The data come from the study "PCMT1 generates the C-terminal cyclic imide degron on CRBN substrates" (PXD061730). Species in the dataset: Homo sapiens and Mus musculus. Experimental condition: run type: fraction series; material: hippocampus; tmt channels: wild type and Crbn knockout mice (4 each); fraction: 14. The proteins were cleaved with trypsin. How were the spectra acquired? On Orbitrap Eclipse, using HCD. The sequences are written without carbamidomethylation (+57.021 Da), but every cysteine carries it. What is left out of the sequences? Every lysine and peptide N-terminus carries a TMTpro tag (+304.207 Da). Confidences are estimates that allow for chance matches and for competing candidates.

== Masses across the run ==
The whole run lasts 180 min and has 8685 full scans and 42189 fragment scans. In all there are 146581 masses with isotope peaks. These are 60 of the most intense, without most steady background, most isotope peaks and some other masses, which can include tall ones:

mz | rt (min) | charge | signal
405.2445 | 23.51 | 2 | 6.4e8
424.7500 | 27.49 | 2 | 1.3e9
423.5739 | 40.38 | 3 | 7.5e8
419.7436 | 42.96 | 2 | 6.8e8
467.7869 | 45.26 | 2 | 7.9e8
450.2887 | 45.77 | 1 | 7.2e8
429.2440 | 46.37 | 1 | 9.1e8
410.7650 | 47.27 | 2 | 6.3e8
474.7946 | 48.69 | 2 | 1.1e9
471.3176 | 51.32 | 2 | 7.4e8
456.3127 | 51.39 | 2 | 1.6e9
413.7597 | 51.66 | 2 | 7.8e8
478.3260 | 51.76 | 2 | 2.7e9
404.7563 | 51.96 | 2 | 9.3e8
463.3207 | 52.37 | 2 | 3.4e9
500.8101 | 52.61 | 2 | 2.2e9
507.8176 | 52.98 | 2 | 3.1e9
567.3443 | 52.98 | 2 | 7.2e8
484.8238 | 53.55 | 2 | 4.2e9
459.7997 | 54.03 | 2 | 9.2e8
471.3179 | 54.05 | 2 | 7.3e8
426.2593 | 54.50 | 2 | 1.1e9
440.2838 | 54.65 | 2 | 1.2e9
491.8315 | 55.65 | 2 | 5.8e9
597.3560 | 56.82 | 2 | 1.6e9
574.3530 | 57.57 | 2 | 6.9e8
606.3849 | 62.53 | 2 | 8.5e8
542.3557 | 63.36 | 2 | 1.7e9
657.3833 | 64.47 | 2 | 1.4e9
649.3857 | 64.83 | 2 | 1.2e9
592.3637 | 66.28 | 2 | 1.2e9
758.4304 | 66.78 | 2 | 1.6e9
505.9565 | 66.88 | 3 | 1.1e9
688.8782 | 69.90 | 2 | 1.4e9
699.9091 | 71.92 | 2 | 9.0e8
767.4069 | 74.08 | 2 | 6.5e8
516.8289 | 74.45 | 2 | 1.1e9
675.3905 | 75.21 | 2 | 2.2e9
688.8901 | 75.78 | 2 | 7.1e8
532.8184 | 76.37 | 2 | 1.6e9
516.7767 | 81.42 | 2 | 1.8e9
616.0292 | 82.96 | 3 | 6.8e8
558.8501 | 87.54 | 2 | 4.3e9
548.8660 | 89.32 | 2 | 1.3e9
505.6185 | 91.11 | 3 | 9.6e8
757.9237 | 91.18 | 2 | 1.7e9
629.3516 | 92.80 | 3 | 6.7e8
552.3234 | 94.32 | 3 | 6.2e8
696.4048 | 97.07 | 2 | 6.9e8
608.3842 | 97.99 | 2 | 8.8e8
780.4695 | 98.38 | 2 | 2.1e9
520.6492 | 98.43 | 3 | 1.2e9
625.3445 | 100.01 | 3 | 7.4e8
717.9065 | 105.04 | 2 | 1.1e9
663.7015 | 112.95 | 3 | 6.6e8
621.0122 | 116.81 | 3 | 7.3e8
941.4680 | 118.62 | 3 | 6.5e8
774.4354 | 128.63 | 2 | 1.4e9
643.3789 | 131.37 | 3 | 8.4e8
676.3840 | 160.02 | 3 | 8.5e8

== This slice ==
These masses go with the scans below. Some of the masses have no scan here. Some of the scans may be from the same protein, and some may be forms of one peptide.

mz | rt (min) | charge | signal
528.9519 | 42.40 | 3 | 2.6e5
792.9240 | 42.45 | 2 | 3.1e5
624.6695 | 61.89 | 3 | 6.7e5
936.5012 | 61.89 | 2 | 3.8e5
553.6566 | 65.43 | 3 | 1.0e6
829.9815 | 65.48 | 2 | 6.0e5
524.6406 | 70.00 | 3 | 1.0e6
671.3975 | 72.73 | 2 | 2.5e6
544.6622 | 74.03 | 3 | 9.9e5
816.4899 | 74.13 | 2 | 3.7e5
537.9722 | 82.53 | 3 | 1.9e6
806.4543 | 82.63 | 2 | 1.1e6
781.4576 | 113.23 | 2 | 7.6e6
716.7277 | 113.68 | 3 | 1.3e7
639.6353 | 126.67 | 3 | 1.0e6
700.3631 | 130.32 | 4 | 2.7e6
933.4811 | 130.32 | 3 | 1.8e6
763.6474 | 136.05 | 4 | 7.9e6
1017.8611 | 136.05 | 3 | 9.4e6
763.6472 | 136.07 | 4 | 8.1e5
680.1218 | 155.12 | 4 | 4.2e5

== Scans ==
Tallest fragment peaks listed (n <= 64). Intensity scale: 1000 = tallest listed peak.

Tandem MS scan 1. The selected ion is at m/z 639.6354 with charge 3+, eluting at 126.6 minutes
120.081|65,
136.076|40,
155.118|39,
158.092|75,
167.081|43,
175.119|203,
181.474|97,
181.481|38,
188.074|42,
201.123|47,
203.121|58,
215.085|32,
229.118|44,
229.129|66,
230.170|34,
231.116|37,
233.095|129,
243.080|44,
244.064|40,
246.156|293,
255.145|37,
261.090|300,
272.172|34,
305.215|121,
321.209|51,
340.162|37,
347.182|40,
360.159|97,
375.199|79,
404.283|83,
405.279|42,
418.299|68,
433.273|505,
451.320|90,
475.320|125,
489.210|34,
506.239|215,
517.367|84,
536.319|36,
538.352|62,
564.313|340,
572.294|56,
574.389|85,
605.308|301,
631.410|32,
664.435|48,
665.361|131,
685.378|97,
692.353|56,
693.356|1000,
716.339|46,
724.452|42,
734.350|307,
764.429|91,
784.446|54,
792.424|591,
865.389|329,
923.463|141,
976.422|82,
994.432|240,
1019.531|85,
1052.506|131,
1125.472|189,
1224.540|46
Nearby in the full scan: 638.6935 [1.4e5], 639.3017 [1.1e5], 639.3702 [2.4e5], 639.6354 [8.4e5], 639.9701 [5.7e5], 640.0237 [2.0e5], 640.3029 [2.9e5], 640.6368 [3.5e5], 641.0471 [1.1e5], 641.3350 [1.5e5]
Marked peaks: y1 +R 175.119, y2 +A 246.156, y3 +E 375.199, y4 +M 506.239, y5 +V 605.308, y6 +E 734.350, y7 +M 865.389, y8 +E 994.432, y9 +M 1125.472, y10 +V 1224.540, b1 +Q 433.273, b2 +M 564.313, b3 +E 693.356, b4 +V 792.424, b5 +M 923.463, b6 +E 1052.506, y1-NH3 158.092, y2-NH3 229.129, y4-NH3 489.210, y6-H2O 716.339, y8-H2O 976.422, a1 405.279, a2 536.319, a3 665.361, a4 764.429, int(EV-CO) 201.123, int(VM-CO) 203.121, int(EV) 229.118, int(VM) 231.116, int(ME-CO) 233.095, int(ME-H2O) 243.080, int(ME) 261.090, int(MEV) 360.159, whole tag 305.215
Rank 1: QMEVMEMEVMEAR 99%
From: Unconventional myosin-XVIIIa (Myo18a, Q9JMH9)

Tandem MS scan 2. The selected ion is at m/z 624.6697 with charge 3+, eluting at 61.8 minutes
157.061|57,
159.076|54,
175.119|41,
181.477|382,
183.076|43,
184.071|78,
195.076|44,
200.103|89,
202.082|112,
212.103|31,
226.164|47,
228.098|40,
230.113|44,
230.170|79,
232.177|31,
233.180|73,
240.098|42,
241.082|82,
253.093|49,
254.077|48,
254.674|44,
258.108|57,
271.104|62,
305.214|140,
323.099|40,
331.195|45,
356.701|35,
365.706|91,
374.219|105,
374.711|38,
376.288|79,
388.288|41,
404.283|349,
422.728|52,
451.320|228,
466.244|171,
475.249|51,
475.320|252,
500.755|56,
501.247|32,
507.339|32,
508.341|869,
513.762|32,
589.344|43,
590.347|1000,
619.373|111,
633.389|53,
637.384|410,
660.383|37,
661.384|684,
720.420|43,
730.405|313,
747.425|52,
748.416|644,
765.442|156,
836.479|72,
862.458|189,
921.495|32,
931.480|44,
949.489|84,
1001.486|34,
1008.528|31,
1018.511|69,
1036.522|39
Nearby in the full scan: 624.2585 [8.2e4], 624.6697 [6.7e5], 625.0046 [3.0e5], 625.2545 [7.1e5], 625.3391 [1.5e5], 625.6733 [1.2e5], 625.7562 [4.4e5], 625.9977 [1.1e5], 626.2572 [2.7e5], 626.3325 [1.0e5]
Marked peaks: y1 +K 451.320, y1 2+ 226.164, y2 +G 508.341, y2 2+ 254.674, y3 +E 637.384, y4 +Q 765.442, y5 +A 836.479, b1 +V 404.283, b2 +A 475.320, b3 +D 590.347, b4 +A 661.384, b5 +S 748.416, b6 +N 862.458, b7 +S 949.489, b8 +S 1036.522, y3-H2O 619.373, y4-H2O 747.425, y4-H2O 2+ 374.219, y4-NH3 2+ 374.711, b5-H2O 730.405, b7-H2O 931.480, b8-H2O 1018.511, a1 376.288, a4 633.389, a5 720.420, a7 921.495, a8 1008.528, int(AS) 159.076, int(SN-H2O) 184.071, int(AQ) 200.103, int(SN) 202.082, int(QE-CO) 230.113, int(QE-H2O) 240.098, int(QE) 258.108, whole tag 305.214
Rank 1: VADASNSSAQEGK 99%
From: BRCA2-interacting transcriptional repressor EMSY (Emsy, Q8BMB0)

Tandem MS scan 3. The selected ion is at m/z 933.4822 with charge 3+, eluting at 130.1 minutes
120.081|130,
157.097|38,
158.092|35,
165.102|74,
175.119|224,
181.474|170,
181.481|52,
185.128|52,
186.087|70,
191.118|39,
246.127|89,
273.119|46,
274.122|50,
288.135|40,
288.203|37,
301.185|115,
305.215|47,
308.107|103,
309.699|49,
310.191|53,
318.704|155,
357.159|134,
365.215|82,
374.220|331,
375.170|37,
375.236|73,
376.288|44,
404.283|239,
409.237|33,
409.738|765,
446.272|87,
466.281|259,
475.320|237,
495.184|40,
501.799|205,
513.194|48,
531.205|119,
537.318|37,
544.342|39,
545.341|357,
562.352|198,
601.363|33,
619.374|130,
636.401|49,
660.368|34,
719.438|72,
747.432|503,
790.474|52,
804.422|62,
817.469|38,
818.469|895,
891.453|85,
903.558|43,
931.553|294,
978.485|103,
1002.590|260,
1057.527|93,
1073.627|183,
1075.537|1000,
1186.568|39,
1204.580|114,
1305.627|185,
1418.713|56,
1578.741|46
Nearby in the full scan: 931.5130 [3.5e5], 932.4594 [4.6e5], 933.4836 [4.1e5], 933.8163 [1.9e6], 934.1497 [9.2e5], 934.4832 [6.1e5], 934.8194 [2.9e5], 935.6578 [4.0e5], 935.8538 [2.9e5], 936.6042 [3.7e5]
Marked peaks: y1 +R 175.119, y2 +I 288.203, y3 +S 375.236, y4 +A 446.272, y5 +V 545.341, y6 +D 660.368, y8 +GS 804.422, y9 +S 891.453, y10 +S 978.485, y11 +P 1075.537, y12 +E 1204.580, y13 +T 1305.627, y14 +L 1418.713, y15 +C 1578.741, b1 +V 404.283, b2 +A 475.320, b3 +S 562.352, b4 +G 619.374, b5 +Q 747.432, b6 +A 818.469, b7 +L 931.553, b8 +A 1002.590, b9 +A 1073.627, y1-NH3 158.092, y11-H2O 1057.527, y12-H2O 1186.568, b3-H2O 544.342, b4-H2O 601.363, a1 376.288, a5 719.438, a6 790.474, a7 903.558, int(AL) 185.128, int(GQ) 186.087, int(CL-CO) 246.127, int(SGQ) 273.119, int(CL) 274.122, int(FC) 308.107, int(CLT-H2O) 357.159, int(CLT) 375.170, int(PSSGSD) 531.205, imm F 120.081, whole tag 305.215
Rank 1: VASGQALAAFCLTEPSSGSDVASIR 99%
From: Very long-chain specific acyl-CoA dehydrogenase, mitochondrial (Acadvl, P50544)

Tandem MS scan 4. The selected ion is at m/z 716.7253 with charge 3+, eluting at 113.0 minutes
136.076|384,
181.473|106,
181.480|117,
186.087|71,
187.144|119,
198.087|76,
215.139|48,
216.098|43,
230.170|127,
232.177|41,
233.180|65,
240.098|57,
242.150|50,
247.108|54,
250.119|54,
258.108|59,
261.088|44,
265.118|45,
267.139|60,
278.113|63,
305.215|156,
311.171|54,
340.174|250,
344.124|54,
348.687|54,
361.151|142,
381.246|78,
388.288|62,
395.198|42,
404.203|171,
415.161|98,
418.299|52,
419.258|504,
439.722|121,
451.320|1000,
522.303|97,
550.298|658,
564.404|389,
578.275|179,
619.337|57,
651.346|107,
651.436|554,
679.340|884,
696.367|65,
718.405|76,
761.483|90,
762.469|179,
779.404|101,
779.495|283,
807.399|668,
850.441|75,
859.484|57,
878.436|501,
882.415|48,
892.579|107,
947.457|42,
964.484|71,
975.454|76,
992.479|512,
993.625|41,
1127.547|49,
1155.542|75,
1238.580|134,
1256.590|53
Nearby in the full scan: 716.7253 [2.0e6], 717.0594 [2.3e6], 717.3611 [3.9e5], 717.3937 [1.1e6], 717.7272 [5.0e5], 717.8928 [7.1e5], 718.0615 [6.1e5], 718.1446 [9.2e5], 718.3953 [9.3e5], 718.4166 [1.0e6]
Marked peaks: y1 +K 451.320, y2 +L 564.404, y3 +S 651.436, y4 +Q 779.495, y5 +I 892.579, y6 +T 993.625, b1 +N 419.258, b2 +M 550.298, b3 +E 679.340, b4 +Q 807.399, b5 +A 878.436, b6 +N 992.479, b7 +Y 1155.542, b8 +T 1256.590, y4-H2O 761.483, y4-NH3 762.469, y4-H2O 2+ 381.246, b6-NH3 975.454, b8-H2O 1238.580, a2 522.303, a3 651.346, a4 779.404, a5 850.441, a6 964.484, a7 1127.547, int(AN) 186.087, int(TI-CO) 187.144, int(QS-H2O) 198.087, int(TI) 215.139, int(QS) 216.098, int(EQ-H2O) 240.098, int(IQ) 242.150, int(YT-H2O) 247.108, int(NY-CO) 250.119, int(EQ) 258.108, int(ME) 261.088, int(YT) 265.118, int(NY) 278.113, imm Y 136.076, whole tag 305.215
Rank 1: NMEQANYTIQSLK 99%
From: Charged multivesicular body protein 5 (Chmp5, Q9D7S9)

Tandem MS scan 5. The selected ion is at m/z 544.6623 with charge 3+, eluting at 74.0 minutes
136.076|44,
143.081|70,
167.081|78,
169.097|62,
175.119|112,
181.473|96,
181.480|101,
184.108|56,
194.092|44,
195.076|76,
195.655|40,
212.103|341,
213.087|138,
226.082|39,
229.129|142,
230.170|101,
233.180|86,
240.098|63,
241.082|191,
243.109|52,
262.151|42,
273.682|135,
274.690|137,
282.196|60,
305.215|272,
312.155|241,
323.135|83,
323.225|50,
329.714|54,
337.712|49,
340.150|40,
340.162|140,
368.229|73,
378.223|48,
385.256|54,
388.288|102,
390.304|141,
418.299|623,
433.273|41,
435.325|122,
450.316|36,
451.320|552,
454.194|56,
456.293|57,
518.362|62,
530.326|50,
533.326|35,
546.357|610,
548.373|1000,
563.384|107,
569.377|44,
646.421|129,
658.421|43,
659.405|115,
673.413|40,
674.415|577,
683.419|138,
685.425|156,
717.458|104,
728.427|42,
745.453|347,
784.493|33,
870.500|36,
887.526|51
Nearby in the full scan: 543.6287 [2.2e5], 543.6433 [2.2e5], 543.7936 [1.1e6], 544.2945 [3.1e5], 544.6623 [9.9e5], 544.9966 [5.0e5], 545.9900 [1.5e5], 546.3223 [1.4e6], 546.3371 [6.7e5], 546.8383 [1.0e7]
Marked peaks: y1 +K 451.320, y2 +P 548.373, y2 2+ 274.690, y5 +PNQ 887.526, b1 +L 418.299, b2 +Q 546.357, b3 +Q 674.415, b4 +A 745.453, y3-H2O 658.421, y3-NH3 659.405, y5-NH3 870.500, b4-NH3 728.427, a1 390.304, a2 518.362, a3 646.421, a4 717.458, int(AP) 169.097, int(PN-CO) 184.108, int(PN) 212.103, int(NQ) 243.109, int(PNQ) 340.162, whole tag 305.215
Rank 1: LQQAPNQPK 99%
From: BRCA2-interacting transcriptional repressor EMSY (Emsy, Q8BMB0)

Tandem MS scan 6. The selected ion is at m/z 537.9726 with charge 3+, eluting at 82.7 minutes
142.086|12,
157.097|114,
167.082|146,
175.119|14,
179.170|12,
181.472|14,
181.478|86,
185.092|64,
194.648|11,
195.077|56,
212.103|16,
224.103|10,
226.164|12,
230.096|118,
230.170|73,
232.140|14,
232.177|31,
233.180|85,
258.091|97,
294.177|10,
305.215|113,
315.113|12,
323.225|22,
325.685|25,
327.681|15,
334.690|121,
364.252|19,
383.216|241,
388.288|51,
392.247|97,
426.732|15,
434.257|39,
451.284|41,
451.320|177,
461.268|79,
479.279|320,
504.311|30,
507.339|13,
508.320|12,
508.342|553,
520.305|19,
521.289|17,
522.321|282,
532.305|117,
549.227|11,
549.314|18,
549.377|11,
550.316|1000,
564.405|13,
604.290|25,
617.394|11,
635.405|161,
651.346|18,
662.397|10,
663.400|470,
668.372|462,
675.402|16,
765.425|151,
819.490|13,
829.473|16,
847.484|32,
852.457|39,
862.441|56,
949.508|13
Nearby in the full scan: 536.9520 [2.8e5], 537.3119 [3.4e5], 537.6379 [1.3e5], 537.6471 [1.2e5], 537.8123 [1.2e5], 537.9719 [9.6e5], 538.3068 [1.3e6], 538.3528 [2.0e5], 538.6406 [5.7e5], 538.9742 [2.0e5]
Marked peaks: y1 +K 451.320, y1 2+ 226.164, y2 +G 508.342, y3 +C 668.372, y3 2+ 334.690, y4 +P 765.425, y4 2+ 383.216, y5 +S 852.457, y5 2+ 426.732, y6 +P 949.508, b1 +S 392.247, b2 +S 479.279, b3 +A 550.316, b4 +I 663.400, b6 +PS 847.484, y3-NH3 651.346, b2-H2O 461.268, b6-H2O 829.473, a1 364.252, a2 451.284, a3 522.321, a4 635.405, a6 819.490, int(PS-CO) 157.097, int(PS-H2O) 167.082, int(PS) 185.092, int(PC-CO) 230.096, int(PC) 258.091, int(PCG) 315.113, whole tag 305.215
Rank 1: SSAIPSPCGK 99%
From: Very long-chain specific acyl-CoA dehydrogenase, mitochondrial (Acadvl, P50544)

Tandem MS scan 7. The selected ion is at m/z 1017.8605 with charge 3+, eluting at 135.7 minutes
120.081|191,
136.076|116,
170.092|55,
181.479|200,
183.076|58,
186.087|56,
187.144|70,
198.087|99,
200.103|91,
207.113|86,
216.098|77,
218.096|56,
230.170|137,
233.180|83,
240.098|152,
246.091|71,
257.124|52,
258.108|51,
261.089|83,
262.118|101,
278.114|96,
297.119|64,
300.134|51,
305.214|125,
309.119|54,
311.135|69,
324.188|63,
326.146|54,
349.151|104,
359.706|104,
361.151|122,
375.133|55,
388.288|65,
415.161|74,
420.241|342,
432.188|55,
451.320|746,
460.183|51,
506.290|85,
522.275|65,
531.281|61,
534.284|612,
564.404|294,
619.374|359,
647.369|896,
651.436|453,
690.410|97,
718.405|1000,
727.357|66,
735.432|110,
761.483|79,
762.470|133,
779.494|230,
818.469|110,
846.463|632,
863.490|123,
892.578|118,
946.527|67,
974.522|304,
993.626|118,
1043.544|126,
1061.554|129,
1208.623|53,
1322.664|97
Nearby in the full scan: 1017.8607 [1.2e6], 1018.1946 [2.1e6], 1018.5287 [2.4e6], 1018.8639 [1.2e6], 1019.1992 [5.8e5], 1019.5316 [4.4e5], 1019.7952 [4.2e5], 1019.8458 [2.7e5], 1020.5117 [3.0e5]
Compared with scan 4, the neutral mass is about 903.41 Da heavier. Recurring here: scan 4's y1, y2, y3, y4, y5 and y6. Moved by the same mass: scan 4's b1 to 1322.664 (b9 here).
Marked peaks: y1 +K 451.320, y2 +L 564.404, y3 +S 651.436, y4 +Q 779.494, y5 +I 892.578, y6 +T 993.626, b1 +D 420.241, b2 +N 534.284, b3 +L 647.369, b4 +A 718.405, b5 +Q 846.463, b6 +Q 974.522, b7 +S 1061.554, b8 +F 1208.623, b9 +N 1322.664, y4-H2O 761.483, y4-NH3 762.470, b7-H2O 1043.544, a2 506.290, a3 619.374, a4 690.410, a5 818.469, a6 946.527, int(AN) 186.087, int(QS-H2O) 198.087, int(AQ) 200.103, int(QS) 216.098, int(NM-CO) 218.096, int(EQ-H2O) 240.098, int(NM) 246.091, int(QQ) 257.124, int(EQ) 258.108, int(ME) 261.089, int(FN) 262.118, int(NY) 278.114, int(SFN) 349.151, int(NME) 375.133, int(MEQA) 460.183, imm F 120.081, imm Y 136.076, whole tag 305.214
Rank 1: DNLAQQSFNMEQANYTIQSLK 99%
From: Charged multivesicular body protein 5 (Chmp5, Q9D7S9)

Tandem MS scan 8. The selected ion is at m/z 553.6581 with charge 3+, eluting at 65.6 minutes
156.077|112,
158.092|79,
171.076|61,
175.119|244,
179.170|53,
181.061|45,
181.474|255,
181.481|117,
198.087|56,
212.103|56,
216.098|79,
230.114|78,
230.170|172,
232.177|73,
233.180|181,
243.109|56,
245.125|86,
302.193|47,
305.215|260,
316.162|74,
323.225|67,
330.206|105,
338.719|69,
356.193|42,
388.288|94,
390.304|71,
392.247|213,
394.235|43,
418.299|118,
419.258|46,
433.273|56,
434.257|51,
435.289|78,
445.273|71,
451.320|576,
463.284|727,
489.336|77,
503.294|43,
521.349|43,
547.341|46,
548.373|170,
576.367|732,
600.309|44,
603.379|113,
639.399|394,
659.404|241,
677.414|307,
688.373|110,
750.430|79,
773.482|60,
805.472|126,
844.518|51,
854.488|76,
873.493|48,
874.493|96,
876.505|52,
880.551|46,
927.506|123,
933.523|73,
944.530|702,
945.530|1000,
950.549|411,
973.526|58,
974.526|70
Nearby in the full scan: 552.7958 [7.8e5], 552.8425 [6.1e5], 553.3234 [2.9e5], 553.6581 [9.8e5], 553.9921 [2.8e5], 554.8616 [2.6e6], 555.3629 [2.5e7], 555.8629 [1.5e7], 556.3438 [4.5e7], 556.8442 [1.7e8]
Marked peaks: y1 +K 451.320, y3 +ST 639.399, y5 +SQ 854.488, b1 +S 392.247, b2 +A 463.284, b3 +L 576.367, b4 +T 677.414, b5 +Q 805.472, y4-NH3 750.430, b2-H2O 445.273, b4-H2O 659.404, b6-H2O 874.493, a2 435.289, a3 548.373, whole tag 305.215
Rank 1: SALTQSQSTK 99%
From: BRCA2-interacting transcriptional repressor EMSY (Emsy, Q8BMB0)

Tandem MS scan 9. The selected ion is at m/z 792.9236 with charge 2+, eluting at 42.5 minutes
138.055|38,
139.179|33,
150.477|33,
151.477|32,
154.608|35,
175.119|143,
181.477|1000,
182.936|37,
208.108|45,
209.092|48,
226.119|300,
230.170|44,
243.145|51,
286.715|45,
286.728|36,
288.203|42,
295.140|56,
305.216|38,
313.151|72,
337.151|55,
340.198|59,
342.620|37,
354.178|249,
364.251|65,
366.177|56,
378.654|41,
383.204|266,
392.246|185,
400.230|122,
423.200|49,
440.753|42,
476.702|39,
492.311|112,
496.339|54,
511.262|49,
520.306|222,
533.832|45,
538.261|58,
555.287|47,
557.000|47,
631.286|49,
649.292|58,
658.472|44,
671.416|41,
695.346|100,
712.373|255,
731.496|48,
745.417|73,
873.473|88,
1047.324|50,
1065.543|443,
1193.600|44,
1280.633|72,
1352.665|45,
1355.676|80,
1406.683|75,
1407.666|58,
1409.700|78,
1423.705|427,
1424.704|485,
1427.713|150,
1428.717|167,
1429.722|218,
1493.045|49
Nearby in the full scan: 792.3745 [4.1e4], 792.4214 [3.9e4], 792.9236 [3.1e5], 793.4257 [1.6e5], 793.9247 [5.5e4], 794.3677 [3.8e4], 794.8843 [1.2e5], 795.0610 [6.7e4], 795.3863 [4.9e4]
Marked peaks: y1 +R 175.119, y3 +PQ 400.230, y6 +PSQ 712.373, y9 +PQQ 1065.543, y10 +Q 1193.600, b1 +S 392.246, b2 +Q 520.306, b4 +PQ 745.417, b5 +Q 873.473, y3-NH3 383.204, y4-NH3 511.262, y6-NH3 695.346, a1 364.251, a2 492.311, int(QPS-H2O) 295.140, int(QPS) 313.151, int(QPQ) 354.178, int(PQQPS) 538.261, whole tag 305.216
Rank 1: SQPQQPSQPQR 99%
From: BRCA2-interacting transcriptional repressor EMSY (Emsy, Q8BMB0)

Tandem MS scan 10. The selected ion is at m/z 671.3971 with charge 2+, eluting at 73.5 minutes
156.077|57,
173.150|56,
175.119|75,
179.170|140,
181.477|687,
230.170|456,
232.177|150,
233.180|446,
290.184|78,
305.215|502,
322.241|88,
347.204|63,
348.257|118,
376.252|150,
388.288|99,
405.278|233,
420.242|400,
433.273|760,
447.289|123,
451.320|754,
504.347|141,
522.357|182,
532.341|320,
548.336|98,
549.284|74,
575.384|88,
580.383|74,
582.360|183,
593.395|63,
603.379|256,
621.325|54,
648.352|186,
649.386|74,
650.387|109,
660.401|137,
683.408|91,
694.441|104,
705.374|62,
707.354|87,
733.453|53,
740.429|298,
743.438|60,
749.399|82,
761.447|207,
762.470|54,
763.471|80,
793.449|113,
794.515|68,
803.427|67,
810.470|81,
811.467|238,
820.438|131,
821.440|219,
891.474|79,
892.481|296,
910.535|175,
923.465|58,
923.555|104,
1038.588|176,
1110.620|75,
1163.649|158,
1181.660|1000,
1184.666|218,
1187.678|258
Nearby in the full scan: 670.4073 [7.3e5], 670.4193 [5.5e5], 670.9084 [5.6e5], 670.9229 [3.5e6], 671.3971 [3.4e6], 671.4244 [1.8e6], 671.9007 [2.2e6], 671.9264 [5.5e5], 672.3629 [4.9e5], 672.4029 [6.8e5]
Marked peaks: y1 +K 451.320, y2 +A 522.357, y3 +A 593.395, y4 +T 694.441, b1 +D 420.242, b3 +ID 648.352, b4 +T 749.399, b5 +A 820.438, b6 +A 891.474, y2-H2O 504.347, y3-H2O 575.384, whole tag 305.215
Rank 1: DIDTAAK 60%; else none of these 40%
Probable second peptide in the scan: QVAGTMK, charge 2, m/z 671.90; its peaks: b2 532.341, y2 582.360, b3 603.379, b4 660.401, y3 683.408, y4 740.429, b5 761.447, y5 811.467, y6 910.535

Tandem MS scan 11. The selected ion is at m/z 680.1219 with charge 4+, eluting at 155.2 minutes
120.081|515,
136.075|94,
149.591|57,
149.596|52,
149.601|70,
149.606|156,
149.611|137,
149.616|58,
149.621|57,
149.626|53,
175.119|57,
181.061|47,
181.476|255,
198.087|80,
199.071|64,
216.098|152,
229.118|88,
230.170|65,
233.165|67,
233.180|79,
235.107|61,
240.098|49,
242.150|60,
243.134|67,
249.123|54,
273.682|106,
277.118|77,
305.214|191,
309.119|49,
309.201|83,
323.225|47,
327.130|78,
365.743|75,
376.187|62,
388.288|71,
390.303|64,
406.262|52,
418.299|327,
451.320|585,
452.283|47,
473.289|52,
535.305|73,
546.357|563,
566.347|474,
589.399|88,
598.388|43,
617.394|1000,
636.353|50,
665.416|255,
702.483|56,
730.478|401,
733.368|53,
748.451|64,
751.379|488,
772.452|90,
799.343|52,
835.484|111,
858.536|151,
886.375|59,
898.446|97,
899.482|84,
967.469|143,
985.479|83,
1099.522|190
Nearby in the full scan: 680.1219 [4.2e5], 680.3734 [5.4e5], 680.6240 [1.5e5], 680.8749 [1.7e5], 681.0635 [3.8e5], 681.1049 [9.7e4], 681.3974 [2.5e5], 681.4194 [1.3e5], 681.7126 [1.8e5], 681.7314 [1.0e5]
Marked peaks: y1 +K 451.320, y2 +D 566.347, y3 +V 665.416, y5 +SM[+15.9949] 899.482, b1 +L 418.299, b2 +Q 546.357, b3 +A 617.394, b4 +L 730.478, b5 +Q 858.536, y4-CH4SO 748.451, y5-CH4SO 835.484, a1 390.303, a3 589.399, a4 702.483, int(QS-H2O) 198.087, int(QS) 216.098, int(VE) 229.118, int(LQ) 242.150, int(LE) 243.134, int(EF-CO) 249.123, int(EF) 277.118, int(VEF) 376.187, imm F 120.081, whole tag 305.214
Rank 1: LQALQSQVEFLEQSM[+15.9949]VDK 99%
From: Unconventional myosin-XVIIIa (Myo18a, Q9JMH9)

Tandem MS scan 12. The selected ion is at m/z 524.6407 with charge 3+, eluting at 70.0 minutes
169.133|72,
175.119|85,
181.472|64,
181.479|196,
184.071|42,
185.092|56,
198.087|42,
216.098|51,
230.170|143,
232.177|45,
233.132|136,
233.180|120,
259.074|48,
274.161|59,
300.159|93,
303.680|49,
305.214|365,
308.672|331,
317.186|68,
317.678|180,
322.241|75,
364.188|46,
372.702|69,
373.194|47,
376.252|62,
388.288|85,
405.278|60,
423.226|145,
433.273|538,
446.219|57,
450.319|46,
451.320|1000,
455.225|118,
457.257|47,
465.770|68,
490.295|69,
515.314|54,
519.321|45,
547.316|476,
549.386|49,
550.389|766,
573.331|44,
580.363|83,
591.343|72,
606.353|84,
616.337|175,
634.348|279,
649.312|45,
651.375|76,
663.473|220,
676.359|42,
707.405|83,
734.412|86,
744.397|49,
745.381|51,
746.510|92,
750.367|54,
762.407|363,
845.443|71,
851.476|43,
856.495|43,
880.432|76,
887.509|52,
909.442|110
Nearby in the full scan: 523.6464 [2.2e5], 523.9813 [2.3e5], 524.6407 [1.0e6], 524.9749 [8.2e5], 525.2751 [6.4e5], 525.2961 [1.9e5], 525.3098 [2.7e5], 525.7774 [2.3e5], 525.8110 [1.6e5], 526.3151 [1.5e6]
Marked peaks: y1 +K 451.320, y2 +V 550.389, y3 +I 663.473, b1 +Q 433.273, b2 +N 547.316, b3 +S 634.348, b4 +Q 762.407, b5 +M[+15.9949] 909.442, y4-CH4SO 746.510, b3-H2O 616.337, b4-H2O 744.397, b4-NH3 745.381, b5-CH4SO 845.443, a1 405.278, a2 519.321, a3 606.353, a4 734.412, int(SQ-H2O) 198.087, int(SQ) 216.098, whole tag 305.214
Rank 1: QNSQM[+15.9949]IVK 99%
From: Unconventional myosin-XVIIIa (Myo18a, Q9JMH9)

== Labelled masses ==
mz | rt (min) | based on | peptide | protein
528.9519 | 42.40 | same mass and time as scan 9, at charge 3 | SQPQQPSQPQR | Emsy
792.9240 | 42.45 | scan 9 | SQPQQPSQPQR | Emsy
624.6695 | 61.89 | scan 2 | VADASNSSAQEGK | Emsy
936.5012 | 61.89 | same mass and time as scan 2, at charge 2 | VADASNSSAQEGK | Emsy
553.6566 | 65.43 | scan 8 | SALTQSQSTK | Emsy
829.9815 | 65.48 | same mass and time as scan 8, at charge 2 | SALTQSQSTK | Emsy
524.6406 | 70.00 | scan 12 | QNSQM[+15.9949]IVK | Myo18a
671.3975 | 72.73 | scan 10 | DIDTAAK (uncertain) | -
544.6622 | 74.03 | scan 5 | LQQAPNQPK | Emsy
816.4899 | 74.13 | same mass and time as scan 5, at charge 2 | LQQAPNQPK | Emsy
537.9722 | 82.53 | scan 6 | SSAIPSPCGK | Acadvl
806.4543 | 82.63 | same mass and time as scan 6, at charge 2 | SSAIPSPCGK | Acadvl
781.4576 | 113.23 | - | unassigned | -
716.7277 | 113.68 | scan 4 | NMEQANYTIQSLK | Chmp5
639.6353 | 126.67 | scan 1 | QMEVMEMEVMEAR | Myo18a
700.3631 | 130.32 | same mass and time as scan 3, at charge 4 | VASGQALAAFCLTEPSSGSDVASIR | Acadvl
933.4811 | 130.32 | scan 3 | VASGQALAAFCLTEPSSGSDVASIR | Acadvl
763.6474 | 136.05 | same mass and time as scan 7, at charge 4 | DNLAQQSFNMEQANYTIQSLK | Chmp5
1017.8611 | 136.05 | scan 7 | DNLAQQSFNMEQANYTIQSLK | Chmp5
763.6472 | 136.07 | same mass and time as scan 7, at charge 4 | DNLAQQSFNMEQANYTIQSLK | Chmp5
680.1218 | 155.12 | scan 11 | LQALQSQVEFLEQSM[+15.9949]VDK | Myo18a

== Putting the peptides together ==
- Scans 1, 11 and 12: 3 peptides of Unconventional myosin-XVIIIa (Myo18a, Q9JMH9). These scans cover residues 130-137, 1335-1347 and 1793-1810 of its 2050 residues.
- Scans 2, 5, 8 and 9: 4 peptides of BRCA2-interacting transcriptional repressor EMSY (Emsy, Q8BMB0). These scans cover residues 662-674, 807-817, 891-900 and 1008-1016 of its 1264 residues.
- Scans 3 and 6: 2 peptides of Very long-chain specific acyl-CoA dehydrogenase, mitochondrial (Acadvl, P50544). These scans cover residues 206-240 of its 656 residues.
- Scans 4 and 7: 2 peptides of Charged multivesicular body protein 5 (Chmp5, Q9D7S9). These scans cover residues 80-100 of its 219 residues.